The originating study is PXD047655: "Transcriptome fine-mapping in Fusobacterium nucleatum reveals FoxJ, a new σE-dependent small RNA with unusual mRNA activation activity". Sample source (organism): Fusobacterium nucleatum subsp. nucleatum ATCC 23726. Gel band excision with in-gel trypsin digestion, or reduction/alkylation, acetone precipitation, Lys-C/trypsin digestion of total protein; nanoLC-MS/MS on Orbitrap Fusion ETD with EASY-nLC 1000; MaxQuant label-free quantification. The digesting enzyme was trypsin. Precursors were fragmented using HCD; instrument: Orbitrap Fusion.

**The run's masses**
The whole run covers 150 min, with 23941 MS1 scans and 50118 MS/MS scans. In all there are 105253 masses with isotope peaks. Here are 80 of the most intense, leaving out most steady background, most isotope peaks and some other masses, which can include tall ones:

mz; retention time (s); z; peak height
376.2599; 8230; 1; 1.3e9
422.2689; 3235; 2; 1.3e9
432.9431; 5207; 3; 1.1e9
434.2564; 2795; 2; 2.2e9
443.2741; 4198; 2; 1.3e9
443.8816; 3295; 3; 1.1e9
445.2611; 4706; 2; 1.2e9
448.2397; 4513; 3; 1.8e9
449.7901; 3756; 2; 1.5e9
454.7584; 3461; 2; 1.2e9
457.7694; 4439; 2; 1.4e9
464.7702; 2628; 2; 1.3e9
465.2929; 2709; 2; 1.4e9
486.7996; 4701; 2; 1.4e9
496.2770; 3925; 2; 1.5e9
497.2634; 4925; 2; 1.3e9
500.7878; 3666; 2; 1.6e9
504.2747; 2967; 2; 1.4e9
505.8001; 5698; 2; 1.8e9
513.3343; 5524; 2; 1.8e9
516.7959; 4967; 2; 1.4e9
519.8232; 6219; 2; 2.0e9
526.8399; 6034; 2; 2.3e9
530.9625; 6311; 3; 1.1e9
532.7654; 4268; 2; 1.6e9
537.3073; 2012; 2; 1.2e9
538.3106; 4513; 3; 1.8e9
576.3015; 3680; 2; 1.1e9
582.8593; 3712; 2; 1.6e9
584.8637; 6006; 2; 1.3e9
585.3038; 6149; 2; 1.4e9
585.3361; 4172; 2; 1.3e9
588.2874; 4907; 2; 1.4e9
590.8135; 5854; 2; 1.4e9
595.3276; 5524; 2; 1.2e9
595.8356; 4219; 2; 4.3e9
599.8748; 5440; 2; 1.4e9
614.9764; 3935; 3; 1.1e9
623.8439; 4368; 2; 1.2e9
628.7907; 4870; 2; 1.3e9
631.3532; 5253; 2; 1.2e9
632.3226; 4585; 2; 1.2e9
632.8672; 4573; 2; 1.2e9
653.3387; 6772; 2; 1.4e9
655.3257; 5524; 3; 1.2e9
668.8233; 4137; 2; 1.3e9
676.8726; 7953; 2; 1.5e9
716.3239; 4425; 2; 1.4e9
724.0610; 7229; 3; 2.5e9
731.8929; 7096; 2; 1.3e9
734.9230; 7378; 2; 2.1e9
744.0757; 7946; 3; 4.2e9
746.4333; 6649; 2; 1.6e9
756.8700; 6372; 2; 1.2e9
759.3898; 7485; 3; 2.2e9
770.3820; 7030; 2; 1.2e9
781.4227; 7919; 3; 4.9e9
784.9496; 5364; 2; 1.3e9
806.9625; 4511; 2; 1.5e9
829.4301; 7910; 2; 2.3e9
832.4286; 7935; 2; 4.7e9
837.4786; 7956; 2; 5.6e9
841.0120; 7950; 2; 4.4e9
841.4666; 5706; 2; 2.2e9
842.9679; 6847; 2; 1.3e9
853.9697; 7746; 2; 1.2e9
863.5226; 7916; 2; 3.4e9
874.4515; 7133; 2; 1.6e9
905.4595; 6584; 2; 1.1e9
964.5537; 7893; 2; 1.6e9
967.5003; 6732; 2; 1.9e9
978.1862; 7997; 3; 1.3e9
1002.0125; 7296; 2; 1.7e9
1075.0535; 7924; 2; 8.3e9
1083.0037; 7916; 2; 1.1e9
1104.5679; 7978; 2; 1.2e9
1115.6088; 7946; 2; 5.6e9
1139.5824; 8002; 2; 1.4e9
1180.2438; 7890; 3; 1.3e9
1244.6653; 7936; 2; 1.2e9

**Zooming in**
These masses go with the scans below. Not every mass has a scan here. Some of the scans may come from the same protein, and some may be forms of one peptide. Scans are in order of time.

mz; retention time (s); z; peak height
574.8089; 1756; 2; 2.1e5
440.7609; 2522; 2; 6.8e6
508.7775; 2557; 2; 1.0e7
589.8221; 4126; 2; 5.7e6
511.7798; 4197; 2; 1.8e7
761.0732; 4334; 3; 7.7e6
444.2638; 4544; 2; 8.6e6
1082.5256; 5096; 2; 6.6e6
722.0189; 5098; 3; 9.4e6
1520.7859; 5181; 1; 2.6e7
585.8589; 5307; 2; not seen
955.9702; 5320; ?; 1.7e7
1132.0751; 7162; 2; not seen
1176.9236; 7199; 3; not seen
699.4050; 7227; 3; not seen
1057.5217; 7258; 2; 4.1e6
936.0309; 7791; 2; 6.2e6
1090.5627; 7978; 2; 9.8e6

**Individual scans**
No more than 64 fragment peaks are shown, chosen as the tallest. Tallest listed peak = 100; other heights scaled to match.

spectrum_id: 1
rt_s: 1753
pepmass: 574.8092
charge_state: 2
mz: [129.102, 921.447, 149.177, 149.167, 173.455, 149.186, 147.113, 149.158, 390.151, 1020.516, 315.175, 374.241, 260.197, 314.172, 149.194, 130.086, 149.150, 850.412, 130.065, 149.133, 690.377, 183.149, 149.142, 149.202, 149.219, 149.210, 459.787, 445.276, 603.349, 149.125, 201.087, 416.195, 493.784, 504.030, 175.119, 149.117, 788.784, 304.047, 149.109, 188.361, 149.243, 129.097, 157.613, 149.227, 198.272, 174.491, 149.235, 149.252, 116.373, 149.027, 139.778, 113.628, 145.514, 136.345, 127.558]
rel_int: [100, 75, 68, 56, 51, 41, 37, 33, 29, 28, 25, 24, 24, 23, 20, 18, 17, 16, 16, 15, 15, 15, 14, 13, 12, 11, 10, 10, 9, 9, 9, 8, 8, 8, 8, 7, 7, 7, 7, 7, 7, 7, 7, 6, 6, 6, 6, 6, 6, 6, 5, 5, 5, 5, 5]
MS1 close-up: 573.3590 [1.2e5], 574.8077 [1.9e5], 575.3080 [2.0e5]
Candidate sequences: {"KVAC[Carbamidomethyl]SSAAGGLK": "very strong, 99%"}
Source protein: MutL protein (HMPREF0397_1008, D5RCS3)
Ions assigned: 147.113 = y1, 260.197 = y2, 374.241 = y4, 445.276 = y5, 603.349 = y7, 690.377 = y8, 850.412 = y9, 921.447 = y10, 1020.516 = y11, 129.102 = y1-H2O, 130.086 = y1-NH3

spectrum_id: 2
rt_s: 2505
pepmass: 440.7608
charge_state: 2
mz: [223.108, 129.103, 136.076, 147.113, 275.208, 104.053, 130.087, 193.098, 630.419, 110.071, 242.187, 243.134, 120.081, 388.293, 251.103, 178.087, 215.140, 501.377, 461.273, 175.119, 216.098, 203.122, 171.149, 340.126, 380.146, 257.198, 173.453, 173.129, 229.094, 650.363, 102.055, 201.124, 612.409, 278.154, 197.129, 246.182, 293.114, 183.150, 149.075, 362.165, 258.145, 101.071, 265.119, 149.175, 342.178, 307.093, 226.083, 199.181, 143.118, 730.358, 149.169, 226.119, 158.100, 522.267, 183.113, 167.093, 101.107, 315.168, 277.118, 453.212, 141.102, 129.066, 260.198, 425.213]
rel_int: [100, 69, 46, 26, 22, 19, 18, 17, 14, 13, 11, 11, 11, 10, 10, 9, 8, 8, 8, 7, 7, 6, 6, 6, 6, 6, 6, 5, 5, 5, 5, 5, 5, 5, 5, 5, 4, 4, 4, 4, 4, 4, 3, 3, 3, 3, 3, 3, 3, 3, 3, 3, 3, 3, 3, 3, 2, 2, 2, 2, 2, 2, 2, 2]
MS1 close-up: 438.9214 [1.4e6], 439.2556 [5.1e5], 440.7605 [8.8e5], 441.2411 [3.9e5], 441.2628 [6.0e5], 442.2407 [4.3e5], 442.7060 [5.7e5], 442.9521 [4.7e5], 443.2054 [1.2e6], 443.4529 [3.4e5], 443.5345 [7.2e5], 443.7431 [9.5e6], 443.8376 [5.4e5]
Candidate sequences: {"SYEIIKK": "very strong, 99%"}
Source protein: MutL protein (HMPREF0397_1008, D5RCS3)
Ions assigned: 147.113 = y1, 275.208 = y2, 388.293 = y3, 501.377 = y4, 630.419 = y5, 251.103 = b2, 380.146 = b3, 129.103 = y1-H2O, 130.087 = y1-NH3, 257.198 = y2-H2O, 612.409 = y5-H2O, 223.108 = a2, 215.140 = internal EI-CO, 242.187 = internal IK, 243.134 = internal EI, 265.119 = internal YE-CO, 293.114 = internal YE, 101.107 = K immonium, 102.055 = E immonium, 136.076 = Y immonium

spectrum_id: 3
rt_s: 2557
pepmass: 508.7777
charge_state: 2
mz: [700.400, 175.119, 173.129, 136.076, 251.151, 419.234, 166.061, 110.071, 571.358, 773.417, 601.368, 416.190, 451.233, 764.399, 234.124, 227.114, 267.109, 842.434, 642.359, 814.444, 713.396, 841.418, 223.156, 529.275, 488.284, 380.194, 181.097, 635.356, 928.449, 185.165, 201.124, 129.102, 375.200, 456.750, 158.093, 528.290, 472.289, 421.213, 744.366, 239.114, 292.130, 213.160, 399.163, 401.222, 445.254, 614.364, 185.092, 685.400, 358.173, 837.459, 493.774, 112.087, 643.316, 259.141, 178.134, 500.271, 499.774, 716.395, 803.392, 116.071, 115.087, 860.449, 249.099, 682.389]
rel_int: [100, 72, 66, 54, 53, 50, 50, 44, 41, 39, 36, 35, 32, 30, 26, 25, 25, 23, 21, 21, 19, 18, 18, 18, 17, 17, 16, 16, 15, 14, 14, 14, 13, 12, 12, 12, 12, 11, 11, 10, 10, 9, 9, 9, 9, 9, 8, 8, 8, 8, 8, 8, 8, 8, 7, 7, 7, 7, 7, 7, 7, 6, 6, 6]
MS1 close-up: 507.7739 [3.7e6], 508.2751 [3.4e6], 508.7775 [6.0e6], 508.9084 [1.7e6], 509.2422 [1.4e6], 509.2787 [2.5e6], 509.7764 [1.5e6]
Candidate sequences: {"SRGDILAER": "very strong, 99%"}
Source protein: Bifunctional protein PyrR (pyrR, Q8RG90)
Ions assigned: 175.119 = y1, 375.200 = y3, 488.284 = y4, 601.368 = y5, 716.395 = y6, 773.417 = y7, 416.190 = b4, 529.275 = b5, 642.359 = b6, 713.396 = b7, 842.434 = b8, 158.093 = y1-NH3, 358.173 = y3-NH3, 456.750 = y8-NH3++, 227.114 = b2-NH3, 399.163 = b4-NH3, 614.364 = a6, 685.400 = a7, 814.444 = a8, 499.774 = prec-H2O++, 500.271 = prec-NH3++, 112.087 = R-NH3 immonium

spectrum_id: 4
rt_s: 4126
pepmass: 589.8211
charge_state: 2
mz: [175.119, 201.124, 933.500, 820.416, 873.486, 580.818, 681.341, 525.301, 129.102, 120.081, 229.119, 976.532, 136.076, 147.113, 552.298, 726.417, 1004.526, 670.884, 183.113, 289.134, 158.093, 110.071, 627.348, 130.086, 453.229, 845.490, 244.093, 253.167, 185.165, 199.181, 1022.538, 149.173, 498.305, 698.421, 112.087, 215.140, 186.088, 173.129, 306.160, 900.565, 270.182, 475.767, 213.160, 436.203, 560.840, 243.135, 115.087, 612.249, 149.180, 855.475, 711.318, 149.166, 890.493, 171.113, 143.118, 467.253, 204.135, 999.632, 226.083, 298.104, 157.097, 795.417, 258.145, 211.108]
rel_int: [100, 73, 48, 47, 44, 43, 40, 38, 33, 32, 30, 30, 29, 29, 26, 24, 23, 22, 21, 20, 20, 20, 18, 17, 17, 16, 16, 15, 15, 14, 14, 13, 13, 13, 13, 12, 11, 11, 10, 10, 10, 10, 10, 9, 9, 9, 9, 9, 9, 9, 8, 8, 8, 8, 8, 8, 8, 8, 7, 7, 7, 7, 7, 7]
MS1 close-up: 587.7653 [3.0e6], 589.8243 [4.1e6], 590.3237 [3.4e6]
Candidate sequences: {"EVIREVFMR": "very strong, 99%"}
Source protein: MutL protein (HMPREF0397_1008, D5RCS3)
Ions assigned: 175.119 = y1, 306.160 = y2, 453.229 = y3, 552.298 = y4, 681.341 = y5, 475.767 = y7++, 525.301 = y8++, 229.119 = b2, 498.305 = b4, 627.348 = b5, 726.417 = b6, 873.486 = b7, 1004.526 = b8, 158.093 = y1-NH3, 289.134 = y2-NH3, 436.203 = y3-NH3, 820.416 = y6-NH3, 933.500 = y7-NH3, 467.253 = y7-NH3++, 211.108 = b2-H2O, 855.475 = b7-H2O, 201.124 = a2, 698.421 = a6, 845.490 = a7, 976.532 = a8, 580.818 = prec-H2O++, 185.165 = internal VI-CO, 213.160 = internal VI, 112.087 = R-NH3 immonium, 120.081 = F immonium

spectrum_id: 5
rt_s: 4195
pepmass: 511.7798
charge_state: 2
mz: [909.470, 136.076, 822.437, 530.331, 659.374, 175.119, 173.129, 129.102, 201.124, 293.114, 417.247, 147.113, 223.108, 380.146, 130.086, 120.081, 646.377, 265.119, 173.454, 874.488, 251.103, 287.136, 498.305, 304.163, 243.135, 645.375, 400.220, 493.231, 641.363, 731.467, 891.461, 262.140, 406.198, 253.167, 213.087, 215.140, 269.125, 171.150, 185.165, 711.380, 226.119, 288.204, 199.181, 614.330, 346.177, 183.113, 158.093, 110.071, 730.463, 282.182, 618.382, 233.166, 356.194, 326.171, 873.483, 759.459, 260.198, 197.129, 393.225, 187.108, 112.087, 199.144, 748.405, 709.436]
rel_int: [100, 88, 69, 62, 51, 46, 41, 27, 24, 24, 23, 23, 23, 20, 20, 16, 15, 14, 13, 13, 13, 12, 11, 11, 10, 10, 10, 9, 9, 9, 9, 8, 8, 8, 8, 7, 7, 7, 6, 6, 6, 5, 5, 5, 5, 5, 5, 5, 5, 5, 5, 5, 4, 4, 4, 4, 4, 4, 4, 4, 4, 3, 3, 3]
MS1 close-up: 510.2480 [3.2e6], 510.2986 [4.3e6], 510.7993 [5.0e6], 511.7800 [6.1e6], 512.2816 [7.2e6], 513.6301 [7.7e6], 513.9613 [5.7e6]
Candidate sequences: {"ISYEIIER": "very strong, 99%"}
Source protein: Bifunctional protein PyrR (pyrR, Q8RG90)
Ions assigned: 175.119 = y1, 304.163 = y2, 417.247 = y3, 530.331 = y4, 659.374 = y5, 822.437 = y6, 909.470 = y7, 201.124 = b2, 493.231 = b4, 158.093 = y1-NH3, 287.136 = y2-NH3, 400.220 = y3-NH3, 641.363 = y5-H2O, 891.461 = y7-H2O, 183.113 = b2-H2O, 346.177 = b3-H2O, 173.129 = a2, 215.140 = internal EI-CO, 223.108 = internal SY-CO, 243.135 = internal EI, 251.103 = internal SY, 265.119 = internal YE-CO, 293.114 = internal YE, 380.146 = internal SYE, 406.198 = internal YEI, 112.087 = R-NH3 immonium, 136.076 = Y immonium

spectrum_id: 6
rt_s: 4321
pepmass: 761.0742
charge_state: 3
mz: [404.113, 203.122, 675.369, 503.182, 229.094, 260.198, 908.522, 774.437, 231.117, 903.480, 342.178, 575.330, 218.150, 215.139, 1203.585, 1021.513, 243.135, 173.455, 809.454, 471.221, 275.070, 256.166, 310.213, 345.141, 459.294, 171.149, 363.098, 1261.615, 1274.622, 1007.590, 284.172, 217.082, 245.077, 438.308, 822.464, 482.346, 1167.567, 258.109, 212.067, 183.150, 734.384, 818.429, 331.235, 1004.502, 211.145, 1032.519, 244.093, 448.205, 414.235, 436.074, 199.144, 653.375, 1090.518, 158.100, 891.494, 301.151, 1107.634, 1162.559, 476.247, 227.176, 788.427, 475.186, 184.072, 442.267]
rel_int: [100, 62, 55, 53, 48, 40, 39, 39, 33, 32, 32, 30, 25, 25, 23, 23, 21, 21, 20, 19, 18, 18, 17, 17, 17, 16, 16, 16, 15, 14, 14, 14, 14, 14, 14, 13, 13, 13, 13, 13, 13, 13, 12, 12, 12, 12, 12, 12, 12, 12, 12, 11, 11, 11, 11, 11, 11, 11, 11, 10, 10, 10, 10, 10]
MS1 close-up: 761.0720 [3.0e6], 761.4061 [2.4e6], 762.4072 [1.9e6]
Candidate sequences: {"NNIEKPIVVAGNEEVSEQIAK": "very strong, 99%"}
Source protein: MutL protein (HMPREF0397_1008, D5RCS3)
Ions assigned: 218.150 = y2, 331.235 = y3, 459.294 = y4, 675.369 = y6, 774.437 = y7, 903.480 = y8, 1032.519 = y9, 1203.585 = y11, 1274.622 = y12, 229.094 = b2, 342.178 = b3, 471.221 = b4, 809.454 = b7, 908.522 = b8, 1007.590 = b9, 442.267 = y4-NH3, 212.067 = b2-NH3, 891.494 = b8-NH3, 310.213 = internal PIV, 345.141 = internal SEQ, 438.308 = internal KPIV

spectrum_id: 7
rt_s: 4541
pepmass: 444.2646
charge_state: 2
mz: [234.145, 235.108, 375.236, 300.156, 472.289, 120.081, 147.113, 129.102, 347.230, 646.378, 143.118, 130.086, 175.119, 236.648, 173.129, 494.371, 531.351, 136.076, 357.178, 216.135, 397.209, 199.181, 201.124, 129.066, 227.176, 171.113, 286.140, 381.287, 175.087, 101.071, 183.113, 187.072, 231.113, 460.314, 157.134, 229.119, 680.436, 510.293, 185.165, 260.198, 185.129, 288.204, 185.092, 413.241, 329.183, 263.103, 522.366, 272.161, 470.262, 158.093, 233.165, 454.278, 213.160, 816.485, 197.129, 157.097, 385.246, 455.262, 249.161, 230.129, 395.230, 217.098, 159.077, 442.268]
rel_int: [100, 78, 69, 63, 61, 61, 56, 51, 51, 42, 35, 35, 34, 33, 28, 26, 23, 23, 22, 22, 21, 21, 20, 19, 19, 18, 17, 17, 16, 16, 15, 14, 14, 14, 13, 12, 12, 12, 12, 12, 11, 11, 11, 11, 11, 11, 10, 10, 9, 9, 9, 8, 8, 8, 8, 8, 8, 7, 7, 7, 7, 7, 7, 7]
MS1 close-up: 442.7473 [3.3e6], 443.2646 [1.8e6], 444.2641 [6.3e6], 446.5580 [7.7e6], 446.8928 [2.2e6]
Candidate sequences: {"AGLDAILSK": "very strong, 99%"}
Source protein: Bifunctional protein PyrR (pyrR, Q8RG90)
Ions assigned: 147.113 = y1, 234.145 = y2, 347.230 = y3, 460.314 = y4, 531.351 = y5, 646.378 = y6, 816.485 = y8, 129.066 = b2, 357.178 = b4, 129.102 = y1-H2O, 130.086 = y1-NH3, 216.135 = y2-H2O, 101.071 = a2, 329.183 = a4, 286.140 = internal GLD, 300.156 = internal LDA, 385.246 = internal AILS, 413.241 = internal LDAI

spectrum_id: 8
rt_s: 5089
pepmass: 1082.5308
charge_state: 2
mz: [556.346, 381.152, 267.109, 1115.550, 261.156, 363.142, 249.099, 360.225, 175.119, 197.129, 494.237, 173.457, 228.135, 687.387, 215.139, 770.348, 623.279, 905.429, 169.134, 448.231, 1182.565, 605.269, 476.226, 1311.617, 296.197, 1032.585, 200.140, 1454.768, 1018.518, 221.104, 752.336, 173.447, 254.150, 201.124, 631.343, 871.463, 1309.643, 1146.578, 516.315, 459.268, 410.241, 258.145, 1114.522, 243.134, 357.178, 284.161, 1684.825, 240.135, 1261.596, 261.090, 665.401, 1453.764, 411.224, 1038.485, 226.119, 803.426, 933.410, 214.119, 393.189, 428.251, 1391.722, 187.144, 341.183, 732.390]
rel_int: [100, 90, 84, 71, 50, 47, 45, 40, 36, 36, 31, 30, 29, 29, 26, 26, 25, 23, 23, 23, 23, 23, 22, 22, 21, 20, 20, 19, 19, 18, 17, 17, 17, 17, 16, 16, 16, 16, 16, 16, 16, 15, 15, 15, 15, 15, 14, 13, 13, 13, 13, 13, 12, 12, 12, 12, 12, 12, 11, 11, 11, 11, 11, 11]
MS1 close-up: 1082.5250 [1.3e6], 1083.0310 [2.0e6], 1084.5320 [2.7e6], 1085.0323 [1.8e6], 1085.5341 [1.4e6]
Candidate sequences: {"EHNIEFYTTENVMPVVNK": "strong, 90%"}
Source protein: MutL protein (HMPREF0397_1008, D5RCS3)
Ions assigned: 261.156 = y2, 360.225 = y3, 556.346 = y5, 687.387 = y6, 267.109 = b2, 381.152 = b3, 494.237 = b4, 623.279 = b5, 770.348 = b6, 933.410 = b7, 249.099 = b2-H2O, 363.142 = b3-H2O, 476.226 = b4-H2O, 605.269 = b5-H2O, 752.336 = b6-H2O, 169.134 = internal PV-CO, 197.129 = internal PV, 200.140 = internal NI-CO, 214.119 = internal NV, 215.139 = internal IE-CO, 228.135 = internal NI, 243.134 = internal IE, 296.197 = internal PVV, 357.178 = internal NIE, 410.241 = internal PVVN

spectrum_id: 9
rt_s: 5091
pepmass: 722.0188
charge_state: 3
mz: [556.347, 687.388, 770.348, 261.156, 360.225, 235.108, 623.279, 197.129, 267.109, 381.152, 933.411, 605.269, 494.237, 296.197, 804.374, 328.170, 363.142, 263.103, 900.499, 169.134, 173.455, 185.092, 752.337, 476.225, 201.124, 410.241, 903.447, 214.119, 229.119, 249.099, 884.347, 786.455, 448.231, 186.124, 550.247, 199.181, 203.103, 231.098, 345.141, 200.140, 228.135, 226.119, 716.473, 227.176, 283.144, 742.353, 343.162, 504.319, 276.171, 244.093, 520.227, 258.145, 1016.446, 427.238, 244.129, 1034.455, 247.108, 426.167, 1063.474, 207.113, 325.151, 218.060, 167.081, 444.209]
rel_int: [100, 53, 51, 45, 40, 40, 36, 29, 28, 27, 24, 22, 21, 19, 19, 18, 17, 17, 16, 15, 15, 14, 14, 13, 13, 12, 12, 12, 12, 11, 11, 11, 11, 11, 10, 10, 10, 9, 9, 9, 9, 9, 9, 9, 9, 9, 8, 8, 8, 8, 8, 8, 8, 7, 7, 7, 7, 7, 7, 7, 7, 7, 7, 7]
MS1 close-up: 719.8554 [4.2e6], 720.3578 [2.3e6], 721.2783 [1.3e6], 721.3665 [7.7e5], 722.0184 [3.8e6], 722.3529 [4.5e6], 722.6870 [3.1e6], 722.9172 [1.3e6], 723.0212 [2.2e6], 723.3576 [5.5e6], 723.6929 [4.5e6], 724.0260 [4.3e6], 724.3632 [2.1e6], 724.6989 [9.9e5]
The same neutral mass as scan 8, at another charge and at about the same time. The peaks in common include that scan's b4, b5, b6, b7, y2, y3, y5 and y6.
Candidate sequences: {"EHNIEFYTTENVMPVVNK": "very strong, 99%"}
Source protein: MutL protein (HMPREF0397_1008, D5RCS3)
Ions assigned: 261.156 = y2, 360.225 = y3, 556.347 = y5, 687.388 = y6, 786.455 = y7, 900.499 = y8, 267.109 = b2, 381.152 = b3, 494.237 = b4, 623.279 = b5, 770.348 = b6, 933.411 = b7, 1034.455 = b8, 244.129 = y2-NH3, 249.099 = b2-H2O, 363.142 = b3-H2O, 476.225 = b4-H2O, 605.269 = b5-H2O, 752.337 = b6-H2O, 1016.446 = b8-H2O, 742.353 = a6, 169.134 = internal PV-CO, 185.092 = internal TT-H2O, 186.124 = internal NV-CO, 197.129 = internal PV, 200.140 = internal NI-CO, 203.103 = internal TT, 214.119 = internal NV, 228.135 = internal NI, 231.098 = internal TE, 244.093 = internal EN, 296.197 = internal PVV, 325.151 = internal ENV-H2O, 328.170 = internal VMP, 343.162 = internal ENV, 345.141 = internal TEN, 410.241 = internal PVVN, 427.238 = internal VMPV, 444.209 = internal TENV

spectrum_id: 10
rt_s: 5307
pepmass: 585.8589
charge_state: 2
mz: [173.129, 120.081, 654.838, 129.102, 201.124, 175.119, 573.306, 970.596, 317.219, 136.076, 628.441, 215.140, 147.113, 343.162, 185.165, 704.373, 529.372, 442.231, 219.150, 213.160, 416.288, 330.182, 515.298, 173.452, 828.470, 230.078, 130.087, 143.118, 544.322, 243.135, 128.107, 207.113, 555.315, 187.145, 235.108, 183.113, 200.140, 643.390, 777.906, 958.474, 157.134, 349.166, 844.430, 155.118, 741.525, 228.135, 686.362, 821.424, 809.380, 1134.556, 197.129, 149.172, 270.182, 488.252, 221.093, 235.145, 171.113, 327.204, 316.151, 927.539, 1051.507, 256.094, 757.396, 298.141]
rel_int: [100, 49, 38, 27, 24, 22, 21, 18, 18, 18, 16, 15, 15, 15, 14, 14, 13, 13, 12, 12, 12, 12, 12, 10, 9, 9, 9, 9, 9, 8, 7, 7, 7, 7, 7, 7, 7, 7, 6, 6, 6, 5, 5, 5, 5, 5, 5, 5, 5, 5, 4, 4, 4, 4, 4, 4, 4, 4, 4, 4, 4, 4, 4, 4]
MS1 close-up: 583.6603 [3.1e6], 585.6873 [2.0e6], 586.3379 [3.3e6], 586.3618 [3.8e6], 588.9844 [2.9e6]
Candidate sequences: {"TVDNIVLVGIK": "very strong, 99%"}
Source protein: Bifunctional protein PyrR (pyrR, Q8RG90)
Ions assigned: 147.113 = y1, 317.219 = y3, 416.288 = y4, 529.372 = y5, 628.441 = y6, 741.525 = y7, 970.596 = y9, 201.124 = b2, 316.151 = b3, 129.102 = y1-H2O, 130.087 = y1-NH3, 183.113 = b2-H2O, 298.141 = b3-H2O, 173.129 = a2, 270.182 = internal LVG, 327.204 = internal NIV, 343.162 = internal DNI, 442.231 = internal VDNI

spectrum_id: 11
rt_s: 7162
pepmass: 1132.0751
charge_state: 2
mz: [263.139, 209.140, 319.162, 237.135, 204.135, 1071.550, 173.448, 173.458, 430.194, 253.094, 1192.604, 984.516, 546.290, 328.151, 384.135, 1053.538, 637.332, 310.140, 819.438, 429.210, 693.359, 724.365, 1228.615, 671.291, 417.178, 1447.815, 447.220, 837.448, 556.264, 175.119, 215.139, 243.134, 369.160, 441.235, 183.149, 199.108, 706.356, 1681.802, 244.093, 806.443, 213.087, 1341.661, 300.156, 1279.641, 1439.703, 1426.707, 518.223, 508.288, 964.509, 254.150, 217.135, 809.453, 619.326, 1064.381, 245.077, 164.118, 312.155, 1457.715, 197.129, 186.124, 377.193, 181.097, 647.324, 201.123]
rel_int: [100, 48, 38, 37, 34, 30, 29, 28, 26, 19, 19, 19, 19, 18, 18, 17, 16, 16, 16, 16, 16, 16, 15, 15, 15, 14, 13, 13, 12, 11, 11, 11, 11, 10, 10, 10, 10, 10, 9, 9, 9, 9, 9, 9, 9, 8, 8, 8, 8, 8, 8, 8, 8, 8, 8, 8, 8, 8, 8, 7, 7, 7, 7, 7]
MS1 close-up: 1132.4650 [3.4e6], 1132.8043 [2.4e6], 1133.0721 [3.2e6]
Candidate sequences: {"HVGTLESIFSPMGTLFVQN[Deamidated]GK": "very strong, 99%"}
Source protein: MutL protein (HMPREF0397_1008, D5RCS3)
Ions assigned: 204.135 = y2, 319.162 = y3, 447.220 = y4, 546.290 = y5, 693.359 = y6, 806.443 = y7, 964.509 = y9, 1192.604 = y11, 1279.641 = y12, 1426.707 = y13, 237.135 = b2, 508.288 = b5, 637.332 = b6, 724.365 = b7, 837.448 = b8, 984.516 = b9, 1071.550 = b10, 1457.715 = b14, 186.124 = y2-H2O, 429.210 = y4-H2O, 430.194 = y4-NH3, 377.193 = b4-H2O, 619.326 = b6-H2O, 706.356 = b7-H2O, 819.438 = b8-H2O, 1053.538 = b10-H2O, 1439.703 = b14-H2O, 209.140 = a2, 809.453 = a8, 197.129 = internal TL-H2O, 201.123 = internal SI, 215.139 = internal TL, 243.134 = internal LE, 244.093 = internal QN[Deamidated], 647.324 = internal PMGTLF

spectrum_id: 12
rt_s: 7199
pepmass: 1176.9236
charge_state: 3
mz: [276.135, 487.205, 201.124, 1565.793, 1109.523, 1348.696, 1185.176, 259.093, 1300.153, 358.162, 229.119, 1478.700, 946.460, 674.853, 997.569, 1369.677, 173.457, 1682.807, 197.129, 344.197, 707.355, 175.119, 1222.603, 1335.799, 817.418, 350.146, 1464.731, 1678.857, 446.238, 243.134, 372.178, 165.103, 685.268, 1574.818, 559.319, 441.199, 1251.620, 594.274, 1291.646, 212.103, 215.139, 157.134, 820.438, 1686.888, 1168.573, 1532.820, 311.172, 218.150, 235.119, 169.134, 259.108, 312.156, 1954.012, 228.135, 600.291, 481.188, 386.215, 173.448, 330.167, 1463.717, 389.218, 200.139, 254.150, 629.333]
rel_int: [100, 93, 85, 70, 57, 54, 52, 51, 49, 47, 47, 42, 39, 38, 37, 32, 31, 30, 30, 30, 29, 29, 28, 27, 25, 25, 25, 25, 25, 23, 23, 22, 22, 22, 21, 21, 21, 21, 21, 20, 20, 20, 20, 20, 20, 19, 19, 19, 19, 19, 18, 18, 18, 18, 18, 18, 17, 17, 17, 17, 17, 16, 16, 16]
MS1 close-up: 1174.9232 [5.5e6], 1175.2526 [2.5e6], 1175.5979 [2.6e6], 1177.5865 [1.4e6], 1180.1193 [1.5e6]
Candidate sequences: {"DIEEISELPHDMLLLTGGTN[Deamidated]GGNREYILNNAK isolated at M+1": "strong, 90%"}
Source protein: MutL protein (HMPREF0397_1008, D5RCS3)
Ions assigned: 218.150 = y2, 446.238 = y4, 559.319 = y5, 1348.696 = y12, 674.853 = y12++, 1463.717 = y13, 1251.620 = y23++, 1300.153 = y24++, 1464.731 = y27++, 229.119 = b2, 358.162 = b3, 487.205 = b4, 600.291 = b5, 200.139 = y2-H2O, 1291.646 = y24-NH3++, 1682.807 = b31-NH3++, 201.124 = a2, 330.167 = a3, 350.146 = internal PHD, 372.178 = internal IEE, 481.188 = internal PHDM, 594.274 = internal PHDML, 707.355 = internal PHDMLL

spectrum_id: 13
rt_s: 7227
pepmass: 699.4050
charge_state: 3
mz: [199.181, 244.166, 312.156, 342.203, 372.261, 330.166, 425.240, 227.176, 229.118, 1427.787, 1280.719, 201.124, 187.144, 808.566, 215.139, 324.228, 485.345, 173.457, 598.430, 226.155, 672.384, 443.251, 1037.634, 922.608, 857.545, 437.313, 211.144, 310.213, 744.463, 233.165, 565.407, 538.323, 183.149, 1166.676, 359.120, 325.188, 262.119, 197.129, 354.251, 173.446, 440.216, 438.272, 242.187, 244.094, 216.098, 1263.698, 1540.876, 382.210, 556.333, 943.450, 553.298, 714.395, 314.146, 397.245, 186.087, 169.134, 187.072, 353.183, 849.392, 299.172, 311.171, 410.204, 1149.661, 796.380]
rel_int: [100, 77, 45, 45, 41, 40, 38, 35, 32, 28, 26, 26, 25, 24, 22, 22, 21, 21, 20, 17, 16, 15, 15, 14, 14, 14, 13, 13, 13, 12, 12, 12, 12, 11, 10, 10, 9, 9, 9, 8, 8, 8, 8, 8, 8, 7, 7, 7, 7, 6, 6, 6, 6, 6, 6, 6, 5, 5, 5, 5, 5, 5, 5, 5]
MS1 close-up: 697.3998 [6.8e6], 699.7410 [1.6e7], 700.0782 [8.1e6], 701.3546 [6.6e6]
Candidate sequences: {"ILDLTLFNEDNPLLLKPK": "very strong, 98%"}
Source protein: MutL protein (HMPREF0397_1008, D5RCS3)
Ions assigned: 244.166 = y2, 372.261 = y3, 485.345 = y4, 598.430 = y5, 808.566 = y7, 922.608 = y8, 1037.634 = y9, 1166.676 = y10, 1280.719 = y11, 1427.787 = y12, 714.395 = y12++, 1540.876 = y13, 227.176 = b2, 342.203 = b3, 556.333 = b5, 226.155 = y2-H2O, 354.251 = y3-H2O, 1149.661 = y10-NH3, 1263.698 = y11-NH3, 538.323 = b5-H2O, 199.181 = a2, 183.149 = internal PL-CO, 187.144 = internal LT-CO, 197.129 = internal LT-H2O, 201.124 = internal LD-CO, 211.144 = internal PL, 215.139 = internal LT, 216.098 = internal NE-CO, 229.118 = internal LD, 242.187 = internal LK, 244.094 = internal NE, 262.119 = internal FN, 312.156 = internal DLT-H2O, 324.228 = internal PLL, 325.188 = internal NPL, 330.166 = internal DLT, 359.120 = internal NED, 437.313 = internal PLLL, 438.272 = internal NPLL, 440.216 = internal DNPL, 443.251 = internal LDLT, 565.407 = internal PLLLK

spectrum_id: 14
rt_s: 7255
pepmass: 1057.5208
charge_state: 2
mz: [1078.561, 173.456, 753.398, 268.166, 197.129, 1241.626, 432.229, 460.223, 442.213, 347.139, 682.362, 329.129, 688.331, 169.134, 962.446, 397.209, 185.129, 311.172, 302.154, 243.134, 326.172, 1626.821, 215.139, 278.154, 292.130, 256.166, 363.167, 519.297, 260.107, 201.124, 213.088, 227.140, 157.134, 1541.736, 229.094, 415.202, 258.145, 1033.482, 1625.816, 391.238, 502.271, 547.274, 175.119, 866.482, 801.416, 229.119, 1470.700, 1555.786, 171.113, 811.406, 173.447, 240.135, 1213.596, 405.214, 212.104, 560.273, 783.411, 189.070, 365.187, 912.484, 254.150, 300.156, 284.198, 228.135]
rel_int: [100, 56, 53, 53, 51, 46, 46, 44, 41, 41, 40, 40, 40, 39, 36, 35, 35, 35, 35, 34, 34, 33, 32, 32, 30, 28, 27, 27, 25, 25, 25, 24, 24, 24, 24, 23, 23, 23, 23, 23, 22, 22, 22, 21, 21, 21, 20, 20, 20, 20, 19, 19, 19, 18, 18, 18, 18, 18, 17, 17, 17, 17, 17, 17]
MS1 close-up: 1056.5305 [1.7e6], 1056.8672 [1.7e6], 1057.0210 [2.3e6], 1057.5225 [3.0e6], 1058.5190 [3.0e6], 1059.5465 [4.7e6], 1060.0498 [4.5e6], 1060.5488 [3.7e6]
Candidate sequences: {"SAMGLLANDYPDIAYQIMK": "very strong, 99%"}
Source protein: MutL protein (HMPREF0397_1008, D5RCS3)
Ions assigned: 278.154 = y2, 391.238 = y3, 519.297 = y4, 682.362 = y5, 753.398 = y6, 866.482 = y7, 1078.561 = y9, 1241.626 = y10, 1470.700 = y12, 1541.736 = y13, 347.139 = b4, 460.223 = b5, 502.271 = y4-NH3, 329.129 = b4-H2O, 442.213 = b5-H2O, 432.229 = a5, 260.107 = internal AMG, 284.198 = internal GLL, 300.156 = internal DIA, 302.154 = internal MGL, 326.172 = internal PDI, 363.167 = internal AYQ, 397.209 = internal PDIA, 405.214 = internal YQI, 560.273 = internal PDIAY, 688.331 = internal PDIAYQ

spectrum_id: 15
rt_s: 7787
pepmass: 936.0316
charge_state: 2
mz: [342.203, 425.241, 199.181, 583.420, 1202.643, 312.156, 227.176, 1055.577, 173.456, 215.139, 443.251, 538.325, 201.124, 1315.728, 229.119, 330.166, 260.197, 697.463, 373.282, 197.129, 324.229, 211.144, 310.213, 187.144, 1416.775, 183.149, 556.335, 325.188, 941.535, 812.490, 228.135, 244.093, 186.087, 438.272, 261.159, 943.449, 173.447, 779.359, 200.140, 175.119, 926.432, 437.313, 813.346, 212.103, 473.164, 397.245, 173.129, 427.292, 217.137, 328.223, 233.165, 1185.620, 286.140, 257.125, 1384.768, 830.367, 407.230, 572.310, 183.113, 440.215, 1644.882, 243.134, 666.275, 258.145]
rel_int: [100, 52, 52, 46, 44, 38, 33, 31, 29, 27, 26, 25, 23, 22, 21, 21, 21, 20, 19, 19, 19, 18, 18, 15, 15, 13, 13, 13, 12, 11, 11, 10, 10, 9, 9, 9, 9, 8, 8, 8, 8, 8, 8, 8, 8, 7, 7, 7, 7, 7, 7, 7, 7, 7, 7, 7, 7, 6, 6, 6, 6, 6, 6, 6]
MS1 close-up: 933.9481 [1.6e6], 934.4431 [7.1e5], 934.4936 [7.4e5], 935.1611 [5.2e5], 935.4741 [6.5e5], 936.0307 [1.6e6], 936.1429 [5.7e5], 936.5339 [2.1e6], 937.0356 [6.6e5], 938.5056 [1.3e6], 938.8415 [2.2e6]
Compared with scan 13, this peptide measures about 225.14 Da lighter. Recurring here: scan 13's b2, b3 and b5. Moved by the same mass: scan 13's y4 to 260.197 (y2 here), y5 to 373.282 (y3 here), y7 to 583.420 (y5 here), y8 to 697.463 (y6 here), y9 to 812.490 (y7 here).
Candidate sequences: {"ILDLTLFNEDNPLLLK": "very strong, 99%"}
Source protein: MutL protein (HMPREF0397_1008, D5RCS3)
Ions assigned: 260.197 = y2, 373.282 = y3, 583.420 = y5, 697.463 = y6, 812.490 = y7, 941.535 = y8, 1055.577 = y9, 1202.643 = y10, 1315.728 = y11, 1416.775 = y12, 1644.882 = y14, 227.176 = b2, 342.203 = b3, 556.335 = b5, 1185.620 = y10-NH3, 538.325 = b5-H2O, 199.181 = a2, 183.149 = internal PL-CO, 187.144 = internal LT-CO, 197.129 = internal LT-H2O, 201.124 = internal LD-CO, 211.144 = internal PL, 212.103 = internal NP, 215.139 = internal LT, 229.119 = internal LD, 233.165 = internal LF-CO, 244.093 = internal NE, 261.159 = internal LF, 310.213 = internal LTL-H2O, 312.156 = internal DLT-H2O, 324.229 = internal PLL, 325.188 = internal NPL, 328.223 = internal LTL, 330.166 = internal DLT, 437.313 = internal PLLL, 438.272 = internal NPLL, 440.215 = internal DNPL, 443.251 = internal LDLT, 473.164 = internal NEDN

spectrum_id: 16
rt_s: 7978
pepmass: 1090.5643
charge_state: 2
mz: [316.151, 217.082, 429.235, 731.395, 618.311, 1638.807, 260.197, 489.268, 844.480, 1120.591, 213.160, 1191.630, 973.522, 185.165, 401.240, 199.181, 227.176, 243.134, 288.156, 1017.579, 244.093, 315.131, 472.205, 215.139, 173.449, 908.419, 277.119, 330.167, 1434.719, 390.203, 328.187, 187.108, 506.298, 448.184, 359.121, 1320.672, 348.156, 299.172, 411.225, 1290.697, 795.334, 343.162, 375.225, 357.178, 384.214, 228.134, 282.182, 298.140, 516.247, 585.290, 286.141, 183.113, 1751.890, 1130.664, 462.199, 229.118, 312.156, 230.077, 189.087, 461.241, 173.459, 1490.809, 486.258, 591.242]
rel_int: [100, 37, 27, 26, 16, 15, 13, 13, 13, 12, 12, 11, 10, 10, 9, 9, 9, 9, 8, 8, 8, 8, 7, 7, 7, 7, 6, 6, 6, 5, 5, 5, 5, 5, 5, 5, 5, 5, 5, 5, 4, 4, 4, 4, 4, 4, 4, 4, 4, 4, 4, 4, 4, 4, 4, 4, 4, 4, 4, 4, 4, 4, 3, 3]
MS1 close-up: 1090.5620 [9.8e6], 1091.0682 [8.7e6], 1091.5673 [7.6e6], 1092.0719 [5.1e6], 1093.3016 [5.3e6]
Candidate sequences: {"TDVLIGFNEAFEILENDLK": "very strong, 99%"}
Source protein: MutL protein (HMPREF0397_1008, D5RCS3)
Ions assigned: 260.197 = y2, 375.225 = y3, 489.268 = y4, 618.311 = y5, 731.395 = y6, 844.480 = y7, 973.522 = y8, 1120.591 = y9, 1191.630 = y10, 1320.672 = y11, 1434.719 = y12, 1638.807 = y14, 1751.890 = y15, 217.082 = b2, 316.151 = b3, 429.235 = b4, 298.140 = b3-H2O, 411.225 = b4-H2O, 189.087 = a2, 288.156 = a3, 401.240 = a4, 185.165 = internal VL-CO, 199.181 = internal LI-CO, 213.160 = internal VL, 215.139 = internal EI-CO, 227.176 = internal LI, 229.118 = internal DL, 230.077 = internal ND, 243.134 = internal EI, 244.093 = internal NE, 277.119 = internal FE, 315.131 = internal NEA, 328.187 = internal DVL, 343.162 = internal NDL, 348.156 = internal EAF, 357.178 = internal LEN, 359.121 = internal END, 390.203 = internal FEI, 448.184 = internal GFNE, 461.241 = internal AFEI, 462.199 = internal FNEA, 472.205 = internal LEND

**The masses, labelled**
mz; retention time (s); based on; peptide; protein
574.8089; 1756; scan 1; KVAC[Carbamidomethyl]SSAAGGLK; MutL protein (D5RCS3)
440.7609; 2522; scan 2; SYEIIKK; MutL protein (D5RCS3)
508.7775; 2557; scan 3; SRGDILAER; pyrR
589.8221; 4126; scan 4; EVIREVFMR; MutL protein (D5RCS3)
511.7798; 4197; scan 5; ISYEIIER; pyrR
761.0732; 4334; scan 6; NNIEKPIVVAGNEEVSEQIAK; MutL protein (D5RCS3)
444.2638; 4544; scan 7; AGLDAILSK; pyrR
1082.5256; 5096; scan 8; EHNIEFYTTENVMPVVNK; MutL protein (D5RCS3)
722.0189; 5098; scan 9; EHNIEFYTTENVMPVVNK; MutL protein (D5RCS3)
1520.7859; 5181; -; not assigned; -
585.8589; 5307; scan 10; TVDNIVLVGIK; pyrR
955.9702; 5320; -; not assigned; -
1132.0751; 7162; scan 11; HVGTLESIFSPMGTLFVQN[Deamidated]GK; MutL protein (D5RCS3)
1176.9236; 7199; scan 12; DIEEISELPHDMLLLTGGTN[Deamidated]GGNREYILNNAK isolated at M+1; MutL protein (D5RCS3)
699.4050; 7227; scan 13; ILDLTLFNEDNPLLLKPK; MutL protein (D5RCS3)
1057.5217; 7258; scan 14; SAMGLLANDYPDIAYQIMK; MutL protein (D5RCS3)
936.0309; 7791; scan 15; ILDLTLFNEDNPLLLK; MutL protein (D5RCS3)
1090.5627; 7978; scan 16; TDVLIGFNEAFEILENDLK; MutL protein (D5RCS3)

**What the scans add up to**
- Scans 1, 2, 4, 6, 8, 9, 11, 12, 13, 14, 15 and 16: 11 peptides of MutL protein (HMPREF0397_1008, D5RCS3). These scans cover residues 40-58, 63-80, 118-149, 154-174, 178-195, 203-211, 364-384, 408-425 and 438-456 of its 462 residues.
- Scans 3, 5, 7 and 10: 4 peptides of Bifunctional protein PyrR (pyrR, Q8RG90). These scans cover residues 21-28, 31-50 and 115-123 of its 177 residues.